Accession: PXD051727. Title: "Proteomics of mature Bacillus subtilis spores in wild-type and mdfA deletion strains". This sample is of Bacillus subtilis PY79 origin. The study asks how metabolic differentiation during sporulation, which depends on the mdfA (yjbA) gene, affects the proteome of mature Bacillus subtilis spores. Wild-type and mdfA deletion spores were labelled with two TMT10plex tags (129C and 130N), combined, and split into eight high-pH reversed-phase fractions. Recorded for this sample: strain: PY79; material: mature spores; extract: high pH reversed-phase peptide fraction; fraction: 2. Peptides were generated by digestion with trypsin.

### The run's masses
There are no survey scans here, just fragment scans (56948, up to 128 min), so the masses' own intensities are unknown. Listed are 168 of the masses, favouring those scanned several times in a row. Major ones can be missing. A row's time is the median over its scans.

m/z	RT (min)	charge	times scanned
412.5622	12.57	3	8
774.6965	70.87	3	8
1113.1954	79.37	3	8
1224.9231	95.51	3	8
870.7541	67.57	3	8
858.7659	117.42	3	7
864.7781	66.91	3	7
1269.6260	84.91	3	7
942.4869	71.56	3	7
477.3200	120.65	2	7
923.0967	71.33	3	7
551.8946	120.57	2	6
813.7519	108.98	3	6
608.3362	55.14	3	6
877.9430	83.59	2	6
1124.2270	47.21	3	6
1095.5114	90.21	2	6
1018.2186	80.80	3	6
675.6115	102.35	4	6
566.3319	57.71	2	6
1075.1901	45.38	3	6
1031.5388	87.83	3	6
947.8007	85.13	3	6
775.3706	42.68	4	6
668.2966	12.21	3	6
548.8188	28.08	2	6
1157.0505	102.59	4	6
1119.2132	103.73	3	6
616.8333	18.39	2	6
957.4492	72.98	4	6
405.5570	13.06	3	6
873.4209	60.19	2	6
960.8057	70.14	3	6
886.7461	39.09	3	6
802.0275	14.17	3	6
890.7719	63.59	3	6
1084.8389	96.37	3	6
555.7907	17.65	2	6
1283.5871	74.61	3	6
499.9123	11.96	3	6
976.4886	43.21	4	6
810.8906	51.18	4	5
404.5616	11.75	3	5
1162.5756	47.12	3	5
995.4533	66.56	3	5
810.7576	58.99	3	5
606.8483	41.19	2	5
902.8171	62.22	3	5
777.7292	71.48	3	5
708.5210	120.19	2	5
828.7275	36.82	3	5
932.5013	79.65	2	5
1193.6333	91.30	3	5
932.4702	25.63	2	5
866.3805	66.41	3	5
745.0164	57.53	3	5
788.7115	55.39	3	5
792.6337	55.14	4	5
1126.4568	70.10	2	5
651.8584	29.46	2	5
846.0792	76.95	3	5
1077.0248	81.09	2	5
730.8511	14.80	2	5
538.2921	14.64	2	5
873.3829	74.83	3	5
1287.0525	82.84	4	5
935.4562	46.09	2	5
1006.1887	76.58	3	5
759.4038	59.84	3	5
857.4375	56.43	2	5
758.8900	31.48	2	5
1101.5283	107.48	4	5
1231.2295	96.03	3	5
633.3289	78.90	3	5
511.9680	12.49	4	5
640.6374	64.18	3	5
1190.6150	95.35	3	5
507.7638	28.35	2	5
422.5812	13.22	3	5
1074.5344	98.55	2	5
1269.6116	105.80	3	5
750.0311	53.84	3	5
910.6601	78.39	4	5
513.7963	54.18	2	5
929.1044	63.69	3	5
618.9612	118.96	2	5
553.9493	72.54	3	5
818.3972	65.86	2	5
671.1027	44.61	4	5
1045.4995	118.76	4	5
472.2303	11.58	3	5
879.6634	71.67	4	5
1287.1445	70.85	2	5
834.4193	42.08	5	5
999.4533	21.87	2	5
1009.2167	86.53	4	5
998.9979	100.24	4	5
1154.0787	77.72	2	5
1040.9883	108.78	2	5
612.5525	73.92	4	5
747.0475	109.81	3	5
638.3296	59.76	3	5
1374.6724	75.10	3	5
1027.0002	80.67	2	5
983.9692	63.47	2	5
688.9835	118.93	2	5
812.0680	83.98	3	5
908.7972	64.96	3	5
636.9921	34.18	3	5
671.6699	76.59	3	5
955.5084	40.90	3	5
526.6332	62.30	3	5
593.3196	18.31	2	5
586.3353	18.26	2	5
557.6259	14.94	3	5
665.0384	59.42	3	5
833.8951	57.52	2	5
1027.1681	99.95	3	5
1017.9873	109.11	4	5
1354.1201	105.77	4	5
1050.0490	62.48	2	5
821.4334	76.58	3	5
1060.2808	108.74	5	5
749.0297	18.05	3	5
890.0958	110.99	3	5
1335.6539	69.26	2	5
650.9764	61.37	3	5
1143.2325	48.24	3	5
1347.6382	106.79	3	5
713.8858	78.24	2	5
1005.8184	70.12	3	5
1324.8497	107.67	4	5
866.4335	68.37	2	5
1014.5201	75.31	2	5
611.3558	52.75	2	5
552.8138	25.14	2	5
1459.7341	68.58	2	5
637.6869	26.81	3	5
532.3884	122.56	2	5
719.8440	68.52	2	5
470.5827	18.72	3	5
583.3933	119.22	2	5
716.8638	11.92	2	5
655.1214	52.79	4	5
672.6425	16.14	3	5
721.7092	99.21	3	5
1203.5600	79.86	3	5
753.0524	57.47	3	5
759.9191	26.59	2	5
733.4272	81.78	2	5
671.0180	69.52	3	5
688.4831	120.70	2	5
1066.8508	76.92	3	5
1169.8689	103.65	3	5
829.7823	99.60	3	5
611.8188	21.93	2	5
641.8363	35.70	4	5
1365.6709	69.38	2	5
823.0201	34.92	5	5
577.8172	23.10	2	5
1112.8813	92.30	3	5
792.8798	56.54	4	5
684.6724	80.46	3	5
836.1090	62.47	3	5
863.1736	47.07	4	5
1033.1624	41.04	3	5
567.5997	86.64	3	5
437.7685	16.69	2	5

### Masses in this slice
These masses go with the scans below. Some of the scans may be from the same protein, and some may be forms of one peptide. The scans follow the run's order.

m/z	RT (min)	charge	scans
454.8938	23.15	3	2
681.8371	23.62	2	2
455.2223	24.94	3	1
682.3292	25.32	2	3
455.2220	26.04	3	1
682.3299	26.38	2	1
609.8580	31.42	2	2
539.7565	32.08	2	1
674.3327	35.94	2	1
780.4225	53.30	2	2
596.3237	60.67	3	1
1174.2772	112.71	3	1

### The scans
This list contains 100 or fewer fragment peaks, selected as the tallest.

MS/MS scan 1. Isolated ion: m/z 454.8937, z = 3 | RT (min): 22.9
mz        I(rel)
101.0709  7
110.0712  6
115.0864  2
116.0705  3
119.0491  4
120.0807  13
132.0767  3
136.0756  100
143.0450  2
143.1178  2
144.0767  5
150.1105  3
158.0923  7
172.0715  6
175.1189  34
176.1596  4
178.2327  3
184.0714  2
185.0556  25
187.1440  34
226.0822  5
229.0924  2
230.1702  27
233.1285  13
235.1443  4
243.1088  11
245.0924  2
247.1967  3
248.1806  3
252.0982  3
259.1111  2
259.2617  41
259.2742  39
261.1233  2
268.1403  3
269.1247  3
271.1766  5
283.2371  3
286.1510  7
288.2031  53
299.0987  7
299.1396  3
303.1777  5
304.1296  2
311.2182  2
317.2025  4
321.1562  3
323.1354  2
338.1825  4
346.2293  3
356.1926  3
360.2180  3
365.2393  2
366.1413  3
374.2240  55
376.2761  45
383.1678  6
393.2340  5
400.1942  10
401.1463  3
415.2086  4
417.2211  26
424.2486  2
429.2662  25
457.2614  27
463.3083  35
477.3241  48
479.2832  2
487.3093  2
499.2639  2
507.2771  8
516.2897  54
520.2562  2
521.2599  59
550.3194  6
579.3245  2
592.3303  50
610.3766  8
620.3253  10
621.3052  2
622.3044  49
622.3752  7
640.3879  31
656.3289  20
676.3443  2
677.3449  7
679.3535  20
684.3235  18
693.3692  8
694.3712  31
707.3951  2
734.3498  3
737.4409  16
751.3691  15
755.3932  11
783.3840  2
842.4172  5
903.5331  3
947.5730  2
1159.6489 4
Top candidate: [+229.1629]-SGM[+15.9949]YYVNQR (prob. 0.99)
Protein: Small ribosomal subunit protein uS2 (rpsB, P21464)
Peaks accounted for:
101.0709,imm(Q)
136.0756,imm(Y)
158.0923,y1-17
175.1189,y1
230.1702,whole tag
286.1510,y2-17
303.1777,y2
317.2025,b1
346.2293,a2
374.2240,b2
400.1942,y3-17
417.2211,y3
457.2614,b3-64
499.2639,y4-17
516.2897,y4
521.2599,b3
620.3253,b4-64
656.3289,a4
679.3535,y5
684.3235,b4
783.3840,b5-64
842.4172,y6

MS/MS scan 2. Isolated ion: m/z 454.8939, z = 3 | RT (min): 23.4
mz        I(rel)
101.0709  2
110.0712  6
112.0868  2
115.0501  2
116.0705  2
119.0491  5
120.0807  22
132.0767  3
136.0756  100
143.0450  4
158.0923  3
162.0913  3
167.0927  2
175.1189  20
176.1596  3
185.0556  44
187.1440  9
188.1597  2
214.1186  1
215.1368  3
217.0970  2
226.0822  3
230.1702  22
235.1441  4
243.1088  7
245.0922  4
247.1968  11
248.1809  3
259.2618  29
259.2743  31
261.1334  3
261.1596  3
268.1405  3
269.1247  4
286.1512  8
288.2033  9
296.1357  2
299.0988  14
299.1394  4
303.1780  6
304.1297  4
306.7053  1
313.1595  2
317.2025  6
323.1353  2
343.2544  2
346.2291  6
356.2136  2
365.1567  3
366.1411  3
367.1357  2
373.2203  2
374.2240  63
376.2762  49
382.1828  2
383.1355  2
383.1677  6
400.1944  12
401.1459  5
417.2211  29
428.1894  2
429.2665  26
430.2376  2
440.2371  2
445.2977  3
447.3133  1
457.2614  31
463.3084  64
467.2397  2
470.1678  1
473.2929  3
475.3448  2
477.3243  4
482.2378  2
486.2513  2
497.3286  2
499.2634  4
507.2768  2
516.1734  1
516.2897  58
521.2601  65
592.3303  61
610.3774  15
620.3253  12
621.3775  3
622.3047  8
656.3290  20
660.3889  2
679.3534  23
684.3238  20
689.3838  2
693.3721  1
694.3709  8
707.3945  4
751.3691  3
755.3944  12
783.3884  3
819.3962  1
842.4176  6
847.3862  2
Same precursor as scan 1. Recurring here: scan 1's b3, b4, y1, y2, y3, y4, y5 and y6.
Top candidate: [+229.1629]-SGM[+15.9949]YYVNQR (prob. 0.99)
Protein: Small ribosomal subunit protein uS2 (rpsB, P21464)
Peaks accounted for:
101.0709,imm(Q)
112.0868,imm(R-17)
136.0756,imm(Y)
158.0923,y1-17
175.1189,y1
230.1702,whole tag
286.1512,y2-17
303.1780,y2
317.2025,b1
346.2291,a2
356.2136,b2-18
374.2240,b2
400.1944,y3-17
417.2211,y3
457.2614,b3-64
499.2634,y4-17
516.2897,y4
521.2601,b3
620.3253,b4-64
656.3290,a4
679.3534,y5
684.3238,b4
783.3884,b5-64
819.3962,a5
842.4176,y6
847.3862,b5

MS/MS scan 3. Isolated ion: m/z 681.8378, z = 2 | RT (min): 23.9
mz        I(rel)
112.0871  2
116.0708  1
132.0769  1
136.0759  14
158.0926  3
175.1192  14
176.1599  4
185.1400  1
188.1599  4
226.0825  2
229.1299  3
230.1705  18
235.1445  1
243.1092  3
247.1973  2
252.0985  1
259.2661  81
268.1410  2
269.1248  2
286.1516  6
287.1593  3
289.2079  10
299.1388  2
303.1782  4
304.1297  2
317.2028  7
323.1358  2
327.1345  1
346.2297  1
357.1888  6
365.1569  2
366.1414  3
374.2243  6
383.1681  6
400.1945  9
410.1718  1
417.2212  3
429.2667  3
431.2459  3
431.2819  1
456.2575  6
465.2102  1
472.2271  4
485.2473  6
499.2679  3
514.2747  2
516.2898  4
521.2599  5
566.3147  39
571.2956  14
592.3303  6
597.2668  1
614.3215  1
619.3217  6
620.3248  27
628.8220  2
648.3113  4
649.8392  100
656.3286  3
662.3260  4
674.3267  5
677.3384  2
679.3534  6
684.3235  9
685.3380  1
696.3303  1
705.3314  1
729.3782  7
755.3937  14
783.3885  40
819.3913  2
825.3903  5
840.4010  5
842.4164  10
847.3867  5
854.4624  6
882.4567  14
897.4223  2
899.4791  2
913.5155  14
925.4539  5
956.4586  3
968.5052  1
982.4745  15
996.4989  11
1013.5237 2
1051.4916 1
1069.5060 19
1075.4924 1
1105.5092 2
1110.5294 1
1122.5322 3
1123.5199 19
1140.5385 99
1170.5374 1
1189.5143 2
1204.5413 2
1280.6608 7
The same neutral mass as scan 2, in a different charge state and at about the same time. Shared peaks include that scan's b4, b5, y1, y2, y3, y4, y5 and y6.
Top candidate: [+229.1629]-SGM[+15.9949]YYVNQR (prob. 0.99)
Protein: Small ribosomal subunit protein uS2 (rpsB, P21464)
Peaks accounted for:
112.0871,imm(R-17)
136.0759,imm(Y)
158.0926,y1-17
175.1192,y1
230.1705,whole tag
286.1516,y2-17
289.2079,a1
303.1782,y2
317.2028,b1
346.2297,a2
374.2243,b2
400.1945,y3-17
417.2212,y3
499.2679,y4-17
516.2898,y4
521.2599,b3
620.3248,b4-64
649.8392,p-64^2+
656.3286,a4
662.3260,y5-17
679.3534,y5
684.3235,b4
783.3885,b5-64
819.3913,a5
825.3903,y6-17
842.4164,y6
847.3867,b5
882.4567,b6-64
925.4539,y7-64
982.4745,y8-64
996.4989,b7-64
1170.5374,b8-18

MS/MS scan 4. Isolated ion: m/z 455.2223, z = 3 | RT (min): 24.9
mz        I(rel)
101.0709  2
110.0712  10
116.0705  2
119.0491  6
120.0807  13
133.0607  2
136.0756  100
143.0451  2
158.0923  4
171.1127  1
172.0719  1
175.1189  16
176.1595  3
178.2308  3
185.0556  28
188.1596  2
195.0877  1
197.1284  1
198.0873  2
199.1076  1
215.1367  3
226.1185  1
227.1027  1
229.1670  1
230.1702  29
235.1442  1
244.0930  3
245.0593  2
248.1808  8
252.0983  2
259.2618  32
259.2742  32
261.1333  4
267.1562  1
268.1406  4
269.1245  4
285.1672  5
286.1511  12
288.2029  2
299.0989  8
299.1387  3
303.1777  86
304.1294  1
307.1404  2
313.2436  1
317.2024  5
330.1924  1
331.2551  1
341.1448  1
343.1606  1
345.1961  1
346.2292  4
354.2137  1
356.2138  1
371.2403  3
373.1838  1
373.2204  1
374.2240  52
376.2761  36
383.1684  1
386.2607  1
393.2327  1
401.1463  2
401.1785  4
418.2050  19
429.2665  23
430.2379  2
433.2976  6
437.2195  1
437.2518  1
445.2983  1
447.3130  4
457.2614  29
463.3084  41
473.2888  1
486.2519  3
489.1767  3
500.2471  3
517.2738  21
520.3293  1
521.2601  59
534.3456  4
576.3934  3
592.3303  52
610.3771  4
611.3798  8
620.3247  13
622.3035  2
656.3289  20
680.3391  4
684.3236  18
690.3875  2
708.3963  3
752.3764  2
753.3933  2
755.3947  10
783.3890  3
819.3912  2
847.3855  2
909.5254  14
Against scan 3, this peptide measures about 0.98 Da heavier. Shared peaks include that scan's b1, b2, b3, b4, b5, y1 and y2. Moved by the same mass: that scan's y3 to 418.2050, y4 to 517.2738, y5 to 680.3391.
Top candidate: [+229.1629]-SGM[+15.9949]YYVN[+0.9840]QR (prob. 0.99)
Protein: Small ribosomal subunit protein uS2 (rpsB, P21464)
Peaks accounted for:
101.0709,imm(Q)
136.0756,imm(Y)
158.0923,y1-17
175.1189,y1
230.1702,whole tag
244.0930,int N[+0.9840]Q
285.1672,y2-18
286.1511,y2-17
303.1777,y2
317.2024,b1
343.1606,int VN[+0.9840]Q
346.2292,a2
356.2138,b2-18
374.2240,b2
401.1785,y3-17
418.2050,y3
457.2614,b3-64
500.2471,y4-17
517.2738,y4
521.2601,b3
620.3247,b4-64
656.3289,a4
680.3391,y5
684.3236,b4
783.3890,b5-64
819.3912,a5
847.3855,b5

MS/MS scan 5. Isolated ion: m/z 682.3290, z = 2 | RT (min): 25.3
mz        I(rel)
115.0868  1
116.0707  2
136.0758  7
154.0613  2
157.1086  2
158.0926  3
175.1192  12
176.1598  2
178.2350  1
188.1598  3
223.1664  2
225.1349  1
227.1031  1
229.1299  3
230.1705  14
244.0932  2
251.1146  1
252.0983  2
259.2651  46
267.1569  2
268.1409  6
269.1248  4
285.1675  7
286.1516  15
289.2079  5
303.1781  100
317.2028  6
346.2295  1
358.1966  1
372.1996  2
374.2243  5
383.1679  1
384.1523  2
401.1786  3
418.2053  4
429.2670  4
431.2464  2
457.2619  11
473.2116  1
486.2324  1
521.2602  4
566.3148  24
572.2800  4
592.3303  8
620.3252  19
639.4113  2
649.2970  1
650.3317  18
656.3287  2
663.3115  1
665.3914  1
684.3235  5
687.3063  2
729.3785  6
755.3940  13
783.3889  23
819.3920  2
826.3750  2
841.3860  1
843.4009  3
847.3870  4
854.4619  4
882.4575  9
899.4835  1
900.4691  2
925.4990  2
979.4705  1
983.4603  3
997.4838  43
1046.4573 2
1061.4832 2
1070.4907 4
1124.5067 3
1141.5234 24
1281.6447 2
Same neutral mass as scan 4, at another charge and at about the same time. Recurring here: scan 4's b1, b2, b3, b4, b5, y1, y2 and y3.
Top candidate: [+229.1629]-SGM[+15.9949]YYVN[+0.9840]QR (prob. 0.99)
Protein: Small ribosomal subunit protein uS2 (rpsB, P21464)
Peaks accounted for:
136.0758,imm(Y)
157.1086,y1-18
158.0926,y1-17
175.1192,y1
230.1705,whole tag
285.1675,y2-18
286.1516,y2-17
289.2079,a1
303.1781,y2
317.2028,b1
346.2295,a2
374.2243,b2
401.1786,y3-17
418.2053,y3
457.2619,b3-64
521.2602,b3
620.3252,b4-64
650.3317,p-64^2+
656.3287,a4
663.3115,y5-17
684.3235,b4
783.3889,b5-64
819.3920,a5
826.3750,y6-17
843.4009,y6
847.3870,b5
882.4575,b6-64
983.4603,y8-64
997.4838,b7-64
1061.4832,b7

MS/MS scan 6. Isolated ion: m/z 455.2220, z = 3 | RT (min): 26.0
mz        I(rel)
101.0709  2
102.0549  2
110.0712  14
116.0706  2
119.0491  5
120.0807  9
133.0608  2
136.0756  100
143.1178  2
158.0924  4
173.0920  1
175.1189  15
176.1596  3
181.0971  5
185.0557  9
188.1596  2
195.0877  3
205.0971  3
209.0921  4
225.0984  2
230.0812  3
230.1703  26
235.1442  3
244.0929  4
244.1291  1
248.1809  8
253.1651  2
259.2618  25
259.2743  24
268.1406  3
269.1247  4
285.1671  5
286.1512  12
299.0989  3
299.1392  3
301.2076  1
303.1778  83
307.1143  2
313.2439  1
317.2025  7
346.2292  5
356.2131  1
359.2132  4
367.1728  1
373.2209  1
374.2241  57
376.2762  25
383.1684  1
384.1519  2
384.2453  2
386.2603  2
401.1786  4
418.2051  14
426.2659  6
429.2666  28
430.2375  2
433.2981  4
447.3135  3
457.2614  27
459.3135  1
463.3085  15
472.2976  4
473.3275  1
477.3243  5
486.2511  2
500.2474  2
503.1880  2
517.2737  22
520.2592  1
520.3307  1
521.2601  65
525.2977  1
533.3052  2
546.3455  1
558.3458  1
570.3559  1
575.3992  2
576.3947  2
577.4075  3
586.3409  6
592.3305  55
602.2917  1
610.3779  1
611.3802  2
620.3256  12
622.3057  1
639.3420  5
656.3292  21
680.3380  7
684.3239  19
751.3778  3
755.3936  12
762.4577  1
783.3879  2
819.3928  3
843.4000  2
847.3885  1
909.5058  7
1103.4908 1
The same neutral mass as scan 5, at another charge. The peaks in common include that scan's b2, b3, b4, b5, y1, y2, y3 and y6.
Top candidate: [+229.1629]-SGM[+15.9949]YYVN[+0.9840]QR (prob. 0.99)
Protein: Small ribosomal subunit protein uS2 (rpsB, P21464)
Peaks accounted for:
101.0709,imm(Q)
136.0756,imm(Y)
158.0924,y1-17
175.1189,y1
230.1703,whole tag
244.0929,int N[+0.9840]Q
285.1671,y2-18
286.1512,y2-17
303.1778,y2
317.2025,b1
346.2292,a2
356.2131,b2-18
374.2241,b2
401.1786,y3-17
418.2051,y3
457.2614,b3-64
500.2474,y4-17
517.2737,y4
521.2601,b3
620.3256,b4-64
656.3292,a4
680.3380,y5
684.3239,b4
783.3879,b5-64
819.3928,a5
843.4000,y6
847.3885,b5

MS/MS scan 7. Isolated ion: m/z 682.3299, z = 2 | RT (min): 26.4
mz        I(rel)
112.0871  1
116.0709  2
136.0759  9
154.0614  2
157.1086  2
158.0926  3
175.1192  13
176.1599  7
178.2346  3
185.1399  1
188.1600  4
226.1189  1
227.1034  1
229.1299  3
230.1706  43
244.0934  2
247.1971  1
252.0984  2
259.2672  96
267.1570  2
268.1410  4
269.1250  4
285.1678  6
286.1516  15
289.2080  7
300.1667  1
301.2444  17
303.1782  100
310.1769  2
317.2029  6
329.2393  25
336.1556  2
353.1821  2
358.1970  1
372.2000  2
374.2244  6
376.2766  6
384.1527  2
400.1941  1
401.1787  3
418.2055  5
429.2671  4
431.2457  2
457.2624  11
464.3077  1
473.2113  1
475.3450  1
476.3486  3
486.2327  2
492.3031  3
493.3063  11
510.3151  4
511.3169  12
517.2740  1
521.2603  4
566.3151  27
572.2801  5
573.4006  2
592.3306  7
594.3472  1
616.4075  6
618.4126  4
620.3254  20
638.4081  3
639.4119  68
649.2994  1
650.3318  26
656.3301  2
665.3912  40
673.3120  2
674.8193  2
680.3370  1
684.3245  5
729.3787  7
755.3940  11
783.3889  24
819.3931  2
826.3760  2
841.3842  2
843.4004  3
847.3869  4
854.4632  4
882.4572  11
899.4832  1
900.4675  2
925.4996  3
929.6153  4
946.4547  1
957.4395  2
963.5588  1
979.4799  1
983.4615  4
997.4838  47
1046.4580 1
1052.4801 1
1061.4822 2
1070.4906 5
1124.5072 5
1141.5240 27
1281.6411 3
The same neutral mass as scan 4, at another charge. Shared peaks include scan 4's b3, b4, b5, y1, y2, y3, y4 and y5.
Top candidate: [+229.1629]-SGM[+15.9949]YYVN[+0.9840]QR (prob. 0.99)
Protein: Small ribosomal subunit protein uS2 (rpsB, P21464)
Peaks accounted for:
112.0871,imm(R-17)
136.0759,imm(Y)
157.1086,y1-18
158.0926,y1-17
175.1192,y1
230.1706,whole tag
285.1678,y2-18
286.1516,y2-17
289.2080,a1
303.1782,y2
317.2029,b1
374.2244,b2
400.1941,y3-18
401.1787,y3-17
418.2055,y3
457.2624,b3-64
517.2740,y4
521.2603,b3
620.3254,b4-64
650.3318,p-64^2+
656.3301,a4
680.3370,y5
684.3245,b4
783.3889,b5-64
819.3931,a5
826.3760,y6-17
843.4004,y6
847.3869,b5
882.4572,b6-64
946.4547,b6
983.4615,y8-64
997.4838,b7-64
1061.4822,b7

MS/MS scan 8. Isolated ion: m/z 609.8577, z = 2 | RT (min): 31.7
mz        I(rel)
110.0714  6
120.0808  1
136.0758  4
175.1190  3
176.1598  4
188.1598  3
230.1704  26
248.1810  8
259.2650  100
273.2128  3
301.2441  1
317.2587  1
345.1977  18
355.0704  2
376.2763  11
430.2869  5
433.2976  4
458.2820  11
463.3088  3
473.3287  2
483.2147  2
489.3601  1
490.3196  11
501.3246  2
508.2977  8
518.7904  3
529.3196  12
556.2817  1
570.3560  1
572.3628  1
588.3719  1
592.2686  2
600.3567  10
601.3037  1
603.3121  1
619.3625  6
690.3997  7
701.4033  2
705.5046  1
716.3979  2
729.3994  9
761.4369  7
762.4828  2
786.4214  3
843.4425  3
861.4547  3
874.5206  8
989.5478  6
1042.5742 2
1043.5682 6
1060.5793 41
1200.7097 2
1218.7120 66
Top candidate: [+229.1629]-N[+0.9840]LAAEGGK[+229.1629] (prob. 0.99)
Protein: Small ribosomal subunit protein uS2 (rpsB, P21464)
Peaks accounted for:
230.1704,whole tag
345.1977,b1
376.2763,y1
430.2869,a2
433.2976,y2
458.2820,b2
490.3196,y3
501.3246,a3
529.3196,b3
572.3628,a4
600.3567,b4
619.3625,y4
690.3997,y5
701.4033,a5
729.3994,b5
761.4369,y6
786.4214,b6
843.4425,b7
874.5206,y7
1218.7120,p

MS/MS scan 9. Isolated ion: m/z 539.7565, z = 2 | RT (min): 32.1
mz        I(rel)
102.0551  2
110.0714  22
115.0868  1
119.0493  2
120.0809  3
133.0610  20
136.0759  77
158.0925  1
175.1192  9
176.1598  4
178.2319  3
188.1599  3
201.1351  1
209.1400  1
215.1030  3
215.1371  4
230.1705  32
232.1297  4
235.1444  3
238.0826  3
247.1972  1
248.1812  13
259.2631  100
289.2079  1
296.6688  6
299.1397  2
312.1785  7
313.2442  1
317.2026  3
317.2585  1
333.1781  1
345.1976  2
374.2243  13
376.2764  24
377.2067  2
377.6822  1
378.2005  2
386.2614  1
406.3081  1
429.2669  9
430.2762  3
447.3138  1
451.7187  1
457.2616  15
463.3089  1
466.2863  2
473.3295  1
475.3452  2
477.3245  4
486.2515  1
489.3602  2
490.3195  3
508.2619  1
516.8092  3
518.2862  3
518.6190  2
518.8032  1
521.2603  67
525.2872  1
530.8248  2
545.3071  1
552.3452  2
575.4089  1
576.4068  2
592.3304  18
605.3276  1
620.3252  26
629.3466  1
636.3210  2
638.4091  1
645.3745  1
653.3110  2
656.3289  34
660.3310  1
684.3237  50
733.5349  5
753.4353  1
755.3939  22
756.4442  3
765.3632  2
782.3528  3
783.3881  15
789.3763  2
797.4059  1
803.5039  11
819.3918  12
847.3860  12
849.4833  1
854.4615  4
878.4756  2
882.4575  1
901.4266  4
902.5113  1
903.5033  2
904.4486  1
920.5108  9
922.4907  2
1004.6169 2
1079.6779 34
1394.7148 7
Against scan 1, the neutral mass is about 284.16 Da lighter. Recurring here: scan 1's b1, b2, b3 and b4. Shifted by that mass: that scan's y3 to 133.0610 (y1 here), y4 to 232.1297 (y2 here).
Top candidate: [+229.1629]-SGM[+15.9949]YYVN (prob. 0.99)
Protein: Small ribosomal subunit protein uS2 (rpsB, P21464)
Peaks accounted for:
133.0610,y1
136.0759,imm(Y)
215.1030,y2-17
230.1705,whole tag
232.1297,y2
289.2079,a1
317.2026,b1
374.2243,b2
457.2616,b3-64
521.2603,b3
620.3252,b4-64
656.3289,a4
684.3237,b4
783.3881,b5-64
819.3918,a5
847.3860,b5
882.4575,b6-64

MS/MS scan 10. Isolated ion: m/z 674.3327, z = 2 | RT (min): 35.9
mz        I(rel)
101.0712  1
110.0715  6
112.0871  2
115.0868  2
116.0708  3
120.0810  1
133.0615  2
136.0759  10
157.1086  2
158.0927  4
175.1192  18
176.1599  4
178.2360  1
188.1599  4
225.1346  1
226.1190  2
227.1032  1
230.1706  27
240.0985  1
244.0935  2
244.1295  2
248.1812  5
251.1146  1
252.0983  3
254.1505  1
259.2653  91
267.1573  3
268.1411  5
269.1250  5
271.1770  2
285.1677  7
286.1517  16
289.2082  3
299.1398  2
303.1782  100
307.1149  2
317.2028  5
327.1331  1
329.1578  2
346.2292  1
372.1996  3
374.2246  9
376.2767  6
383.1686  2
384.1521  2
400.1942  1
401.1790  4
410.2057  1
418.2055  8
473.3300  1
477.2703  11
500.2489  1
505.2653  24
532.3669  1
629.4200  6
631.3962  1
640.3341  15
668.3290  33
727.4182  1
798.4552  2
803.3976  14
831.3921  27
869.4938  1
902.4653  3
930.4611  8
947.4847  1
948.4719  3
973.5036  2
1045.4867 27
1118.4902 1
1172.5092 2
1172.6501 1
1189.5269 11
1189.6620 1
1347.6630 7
Compared with scan 5, the neutral mass is about 15.99 Da lighter. Shared peaks include that scan's b1, b2, y1, y2 and y3. Moved by the same mass: scan 5's b3 to 505.2653, b4 to 668.3290, b5 to 831.3921, b7 to 1045.4867.
Top candidate: [+229.1629]-SGMYYVN[+0.9840]QR (prob. 0.99)
Protein: Small ribosomal subunit protein uS2 (rpsB, P21464)
Peaks accounted for:
101.0712,imm(Q)
112.0871,imm(R-17)
136.0759,imm(Y)
157.1086,y1-18
158.0927,y1-17
175.1192,y1
230.1706,whole tag
244.0935,int N[+0.9840]Q
285.1677,y2-18
286.1517,y2-17
289.2082,a1
299.1398,int YY-28
303.1782,y2
317.2028,b1
327.1331,int YY
346.2292,a2
374.2246,b2
400.1942,y3-18
401.1790,y3-17
418.2055,y3
477.2703,a3
500.2489,y4-17
505.2653,b3
640.3341,a4
668.3290,b4
803.3976,a5
831.3921,b5
902.4653,a6
930.4611,b6
1045.4867,b7
1347.6630,p

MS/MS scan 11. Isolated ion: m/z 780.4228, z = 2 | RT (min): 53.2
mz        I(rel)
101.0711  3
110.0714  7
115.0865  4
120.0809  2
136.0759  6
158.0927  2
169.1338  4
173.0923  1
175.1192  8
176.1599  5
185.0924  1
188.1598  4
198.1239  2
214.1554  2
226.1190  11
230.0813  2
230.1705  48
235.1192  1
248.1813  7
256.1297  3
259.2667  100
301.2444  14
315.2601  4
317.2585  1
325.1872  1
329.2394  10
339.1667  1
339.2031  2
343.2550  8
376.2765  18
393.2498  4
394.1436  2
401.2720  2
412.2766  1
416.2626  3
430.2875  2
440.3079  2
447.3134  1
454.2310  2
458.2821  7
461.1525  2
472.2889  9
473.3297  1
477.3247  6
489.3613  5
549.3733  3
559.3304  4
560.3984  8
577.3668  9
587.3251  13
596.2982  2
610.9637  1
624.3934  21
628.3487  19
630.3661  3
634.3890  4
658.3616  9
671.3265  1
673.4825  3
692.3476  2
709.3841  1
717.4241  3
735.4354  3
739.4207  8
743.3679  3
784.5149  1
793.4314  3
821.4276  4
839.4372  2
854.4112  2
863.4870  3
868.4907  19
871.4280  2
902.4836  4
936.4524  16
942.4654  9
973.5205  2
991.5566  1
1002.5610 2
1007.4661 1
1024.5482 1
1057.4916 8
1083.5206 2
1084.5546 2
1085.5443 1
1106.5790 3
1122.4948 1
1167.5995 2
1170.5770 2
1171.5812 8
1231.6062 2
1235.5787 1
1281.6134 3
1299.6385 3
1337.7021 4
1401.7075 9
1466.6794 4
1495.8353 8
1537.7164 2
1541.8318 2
Top candidate: [+229.1629]-VEEAYN[+0.9840]FTK[+229.1629] (prob. 0.99)
Protein: Small ribosomal subunit protein uS2 (rpsB, P21464)
Peaks accounted for:
120.0809,imm(F)
136.0759,imm(Y)
230.1705,whole tag
301.2444,a1
329.2394,b1
376.2765,y1
430.2875,a2
458.2821,b2
477.3247,y2
559.3304,a3
587.3251,b3
624.3934,y3
630.3661,a4
658.3616,b4
739.4207,y4
793.4314,a5
821.4276,b5
902.4836,y5
936.4524,b6
973.5205,y6
1083.5206,b7
1084.5546,y7-18
1085.5443,y7-17
1231.6062,y8

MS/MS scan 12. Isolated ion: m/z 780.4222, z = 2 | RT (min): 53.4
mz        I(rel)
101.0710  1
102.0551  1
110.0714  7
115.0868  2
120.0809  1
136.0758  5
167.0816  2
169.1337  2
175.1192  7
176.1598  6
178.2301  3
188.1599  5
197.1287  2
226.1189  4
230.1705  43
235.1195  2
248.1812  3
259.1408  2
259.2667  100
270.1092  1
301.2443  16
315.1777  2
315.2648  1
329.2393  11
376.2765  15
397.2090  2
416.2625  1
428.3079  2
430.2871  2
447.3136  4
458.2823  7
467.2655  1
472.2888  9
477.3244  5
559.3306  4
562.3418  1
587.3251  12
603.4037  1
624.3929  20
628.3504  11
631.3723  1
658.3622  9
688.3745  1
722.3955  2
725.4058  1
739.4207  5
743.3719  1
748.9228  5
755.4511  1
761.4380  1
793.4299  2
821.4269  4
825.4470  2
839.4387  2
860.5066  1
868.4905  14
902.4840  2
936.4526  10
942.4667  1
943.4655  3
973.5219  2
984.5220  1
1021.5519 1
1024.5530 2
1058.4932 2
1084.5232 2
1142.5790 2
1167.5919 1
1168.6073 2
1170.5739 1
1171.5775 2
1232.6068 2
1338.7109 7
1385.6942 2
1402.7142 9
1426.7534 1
Same precursor as scan 11 and at about the same time. The peaks in common include that scan's b5, b6, y1, y2, y3, y4, y5 and y6.
Top candidate: [+229.1629]-VEEAYN[+0.9840]FTK[+229.1629] (prob. 0.99)
Protein: Small ribosomal subunit protein uS2 (rpsB, P21464)
Peaks accounted for:
102.0551,imm(E)
120.0809,imm(F)
136.0758,imm(Y)
230.1705,whole tag
301.2443,a1
329.2393,b1
376.2765,y1
430.2871,a2
458.2823,b2
477.3244,y2
559.3306,a3
587.3251,b3
624.3929,y3
658.3622,b4
722.3955,y4-17
739.4207,y4
793.4299,a5
821.4269,b5
902.4840,y5
936.4526,b6
973.5219,y6

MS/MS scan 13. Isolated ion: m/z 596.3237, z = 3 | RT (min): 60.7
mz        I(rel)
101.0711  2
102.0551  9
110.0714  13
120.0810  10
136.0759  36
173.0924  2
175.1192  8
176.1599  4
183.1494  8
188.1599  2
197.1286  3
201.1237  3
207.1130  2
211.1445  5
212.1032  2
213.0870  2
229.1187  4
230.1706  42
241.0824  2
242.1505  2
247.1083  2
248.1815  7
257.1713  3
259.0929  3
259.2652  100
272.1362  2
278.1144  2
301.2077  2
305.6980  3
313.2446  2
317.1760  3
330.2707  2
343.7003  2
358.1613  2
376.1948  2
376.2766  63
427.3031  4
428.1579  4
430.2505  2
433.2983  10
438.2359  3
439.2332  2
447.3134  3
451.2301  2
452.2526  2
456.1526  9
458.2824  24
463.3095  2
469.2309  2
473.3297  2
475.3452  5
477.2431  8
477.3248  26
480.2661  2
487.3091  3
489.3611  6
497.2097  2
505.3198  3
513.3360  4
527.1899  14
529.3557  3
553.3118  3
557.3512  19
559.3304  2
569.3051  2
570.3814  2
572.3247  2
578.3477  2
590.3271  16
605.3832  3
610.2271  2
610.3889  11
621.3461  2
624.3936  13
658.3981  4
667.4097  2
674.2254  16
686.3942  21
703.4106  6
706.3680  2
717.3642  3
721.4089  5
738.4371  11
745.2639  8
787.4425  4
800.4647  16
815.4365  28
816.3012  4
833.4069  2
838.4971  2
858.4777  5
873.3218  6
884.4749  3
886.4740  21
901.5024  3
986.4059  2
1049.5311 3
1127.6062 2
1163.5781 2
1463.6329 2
Against scan 11, the neutral mass is about 227.12 Da heavier. Shared peaks include scan 11's y1, y2 and y3. Moved by the same mass: scan 11's b6 to 1163.5781 (b7 here).
Top candidate: [+229.1629]-K[+100.0160]VEEAYNFTK[+229.1629] (prob. 0.90)
Protein: Small ribosomal subunit protein uS2 (rpsB, P21464)
Peaks accounted for:
102.0551,imm(E)
120.0810,imm(F)
136.0759,imm(Y)
201.1237,int VE-28
229.1187,int VE
230.1706,whole tag
241.0824,int EE-18
259.0929,int EE
278.1144,int YN
343.7003,b3^2+
358.1613,int VEE
376.2766,y1
458.2824,b1
477.3248,y2
529.3557,a2
557.3512,b2
590.3271,p-18^3+
624.3936,y3
658.3981,a3
686.3942,b3
721.4089,y4-17
738.4371,y4
787.4425,a4
815.4365,b4
858.4777,a5
884.4749,y5-17
886.4740,b5
901.5024,y5
1049.5311,b6
1163.5781,b7

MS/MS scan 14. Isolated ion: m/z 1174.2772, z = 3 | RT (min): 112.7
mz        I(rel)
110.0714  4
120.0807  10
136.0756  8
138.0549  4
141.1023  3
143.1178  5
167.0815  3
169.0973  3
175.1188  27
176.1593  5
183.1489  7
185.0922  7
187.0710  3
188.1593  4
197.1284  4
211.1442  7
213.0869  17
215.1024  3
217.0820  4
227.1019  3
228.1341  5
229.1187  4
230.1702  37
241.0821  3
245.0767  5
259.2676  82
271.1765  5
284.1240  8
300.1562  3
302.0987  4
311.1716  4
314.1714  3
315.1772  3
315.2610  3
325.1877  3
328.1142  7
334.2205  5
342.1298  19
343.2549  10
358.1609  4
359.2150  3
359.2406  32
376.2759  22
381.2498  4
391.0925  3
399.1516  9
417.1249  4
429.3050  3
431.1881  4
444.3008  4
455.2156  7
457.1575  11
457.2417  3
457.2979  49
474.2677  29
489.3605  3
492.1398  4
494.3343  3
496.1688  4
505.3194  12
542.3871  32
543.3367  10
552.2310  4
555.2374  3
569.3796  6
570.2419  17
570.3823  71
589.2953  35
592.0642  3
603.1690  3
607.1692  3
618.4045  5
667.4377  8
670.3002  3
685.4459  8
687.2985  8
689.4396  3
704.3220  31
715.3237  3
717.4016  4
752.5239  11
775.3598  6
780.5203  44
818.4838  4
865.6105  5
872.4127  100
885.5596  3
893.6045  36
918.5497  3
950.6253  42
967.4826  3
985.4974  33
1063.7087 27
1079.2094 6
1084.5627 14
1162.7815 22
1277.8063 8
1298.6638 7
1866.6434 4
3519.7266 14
Top candidate: [+229.1629]-LNIPIIGIVDTNC[+57.0215]DPDEIDVVIPAN[+0.9840]DDAIR at M+1 (prob. 0.85)
Protein: Small ribosomal subunit protein uS2 (rpsB, P21464)
Peaks accounted for:
141.1023,int PA-28
169.0973,int PA
175.1188,y1
183.1489,int IP-28
185.0922,int DP-28
187.0710,int AN[+0.9840]
211.1442,int IP
213.0869,int DP
215.1024,int VD
217.0820,int DT
228.1341,int NI
229.1187,int ID
230.1702,whole tag
245.0767,int DE
271.1765,y2-17
284.1240,int PAN[+0.9840]
300.1562,int DAI
302.0987,int AN[+0.9840]D
314.1714,int DVV
315.2610,a1
325.1877,int NIP
328.1142,int DPD
342.1298,int PDE
343.2549,b1
358.1609,int DEI
359.2406,y3
381.2498,int PIIG
399.1516,int PAN[+0.9840]D
417.1249,int AN[+0.9840]DD
429.3050,a2
455.2156,int PDEI
457.1575,int DPDE
457.2417,y4-17
457.2979,b2
474.2677,y4
494.3343,int PIIGI
542.3871,a3
570.2419,int PDEID
570.3823,b3
589.2953,y5
667.4377,b4
687.2985,y6-17
704.3220,y6
752.5239,a5
775.3598,y7
780.5203,b5
865.6105,a6
872.4127,y8
893.6045,b6
950.6253,b7
967.4826,y9-18
985.4974,y9
1063.7087,b8
1084.5627,y10
1162.7815,b9
1277.8063,b10
1298.6638,y12

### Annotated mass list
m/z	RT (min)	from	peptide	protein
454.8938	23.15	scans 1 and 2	[+229.1629]-SGM[+15.9949]YYVNQR	rpsB
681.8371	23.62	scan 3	[+229.1629]-SGM[+15.9949]YYVNQR	rpsB
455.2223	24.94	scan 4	[+229.1629]-SGM[+15.9949]YYVN[+0.9840]QR	rpsB
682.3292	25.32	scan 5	[+229.1629]-SGM[+15.9949]YYVN[+0.9840]QR	rpsB
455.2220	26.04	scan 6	[+229.1629]-SGM[+15.9949]YYVN[+0.9840]QR	rpsB
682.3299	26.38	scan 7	[+229.1629]-SGM[+15.9949]YYVN[+0.9840]QR	rpsB
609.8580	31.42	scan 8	[+229.1629]-N[+0.9840]LAAEGGK[+229.1629]	rpsB
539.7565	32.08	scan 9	[+229.1629]-SGM[+15.9949]YYVN	rpsB
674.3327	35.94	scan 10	[+229.1629]-SGMYYVN[+0.9840]QR	rpsB
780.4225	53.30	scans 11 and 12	[+229.1629]-VEEAYN[+0.9840]FTK[+229.1629]	rpsB
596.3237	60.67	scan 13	[+229.1629]-K[+100.0160]VEEAYNFTK[+229.1629]	rpsB
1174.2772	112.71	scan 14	[+229.1629]-LNIPIIGIVDTNC[+57.0215]DPDEIDVVIPAN[+0.9840]DDAIR at M+1	rpsB

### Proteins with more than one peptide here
- Scans 1, 2, 3, 4, 5, 6, 7, 8, 9, 10, 11, 12, 13 and 14: 6 peptides of Small ribosomal subunit protein uS2 (rpsB, P21464). These scans cover residues 49-66, 87-95 and 179-208 of its 246 residues.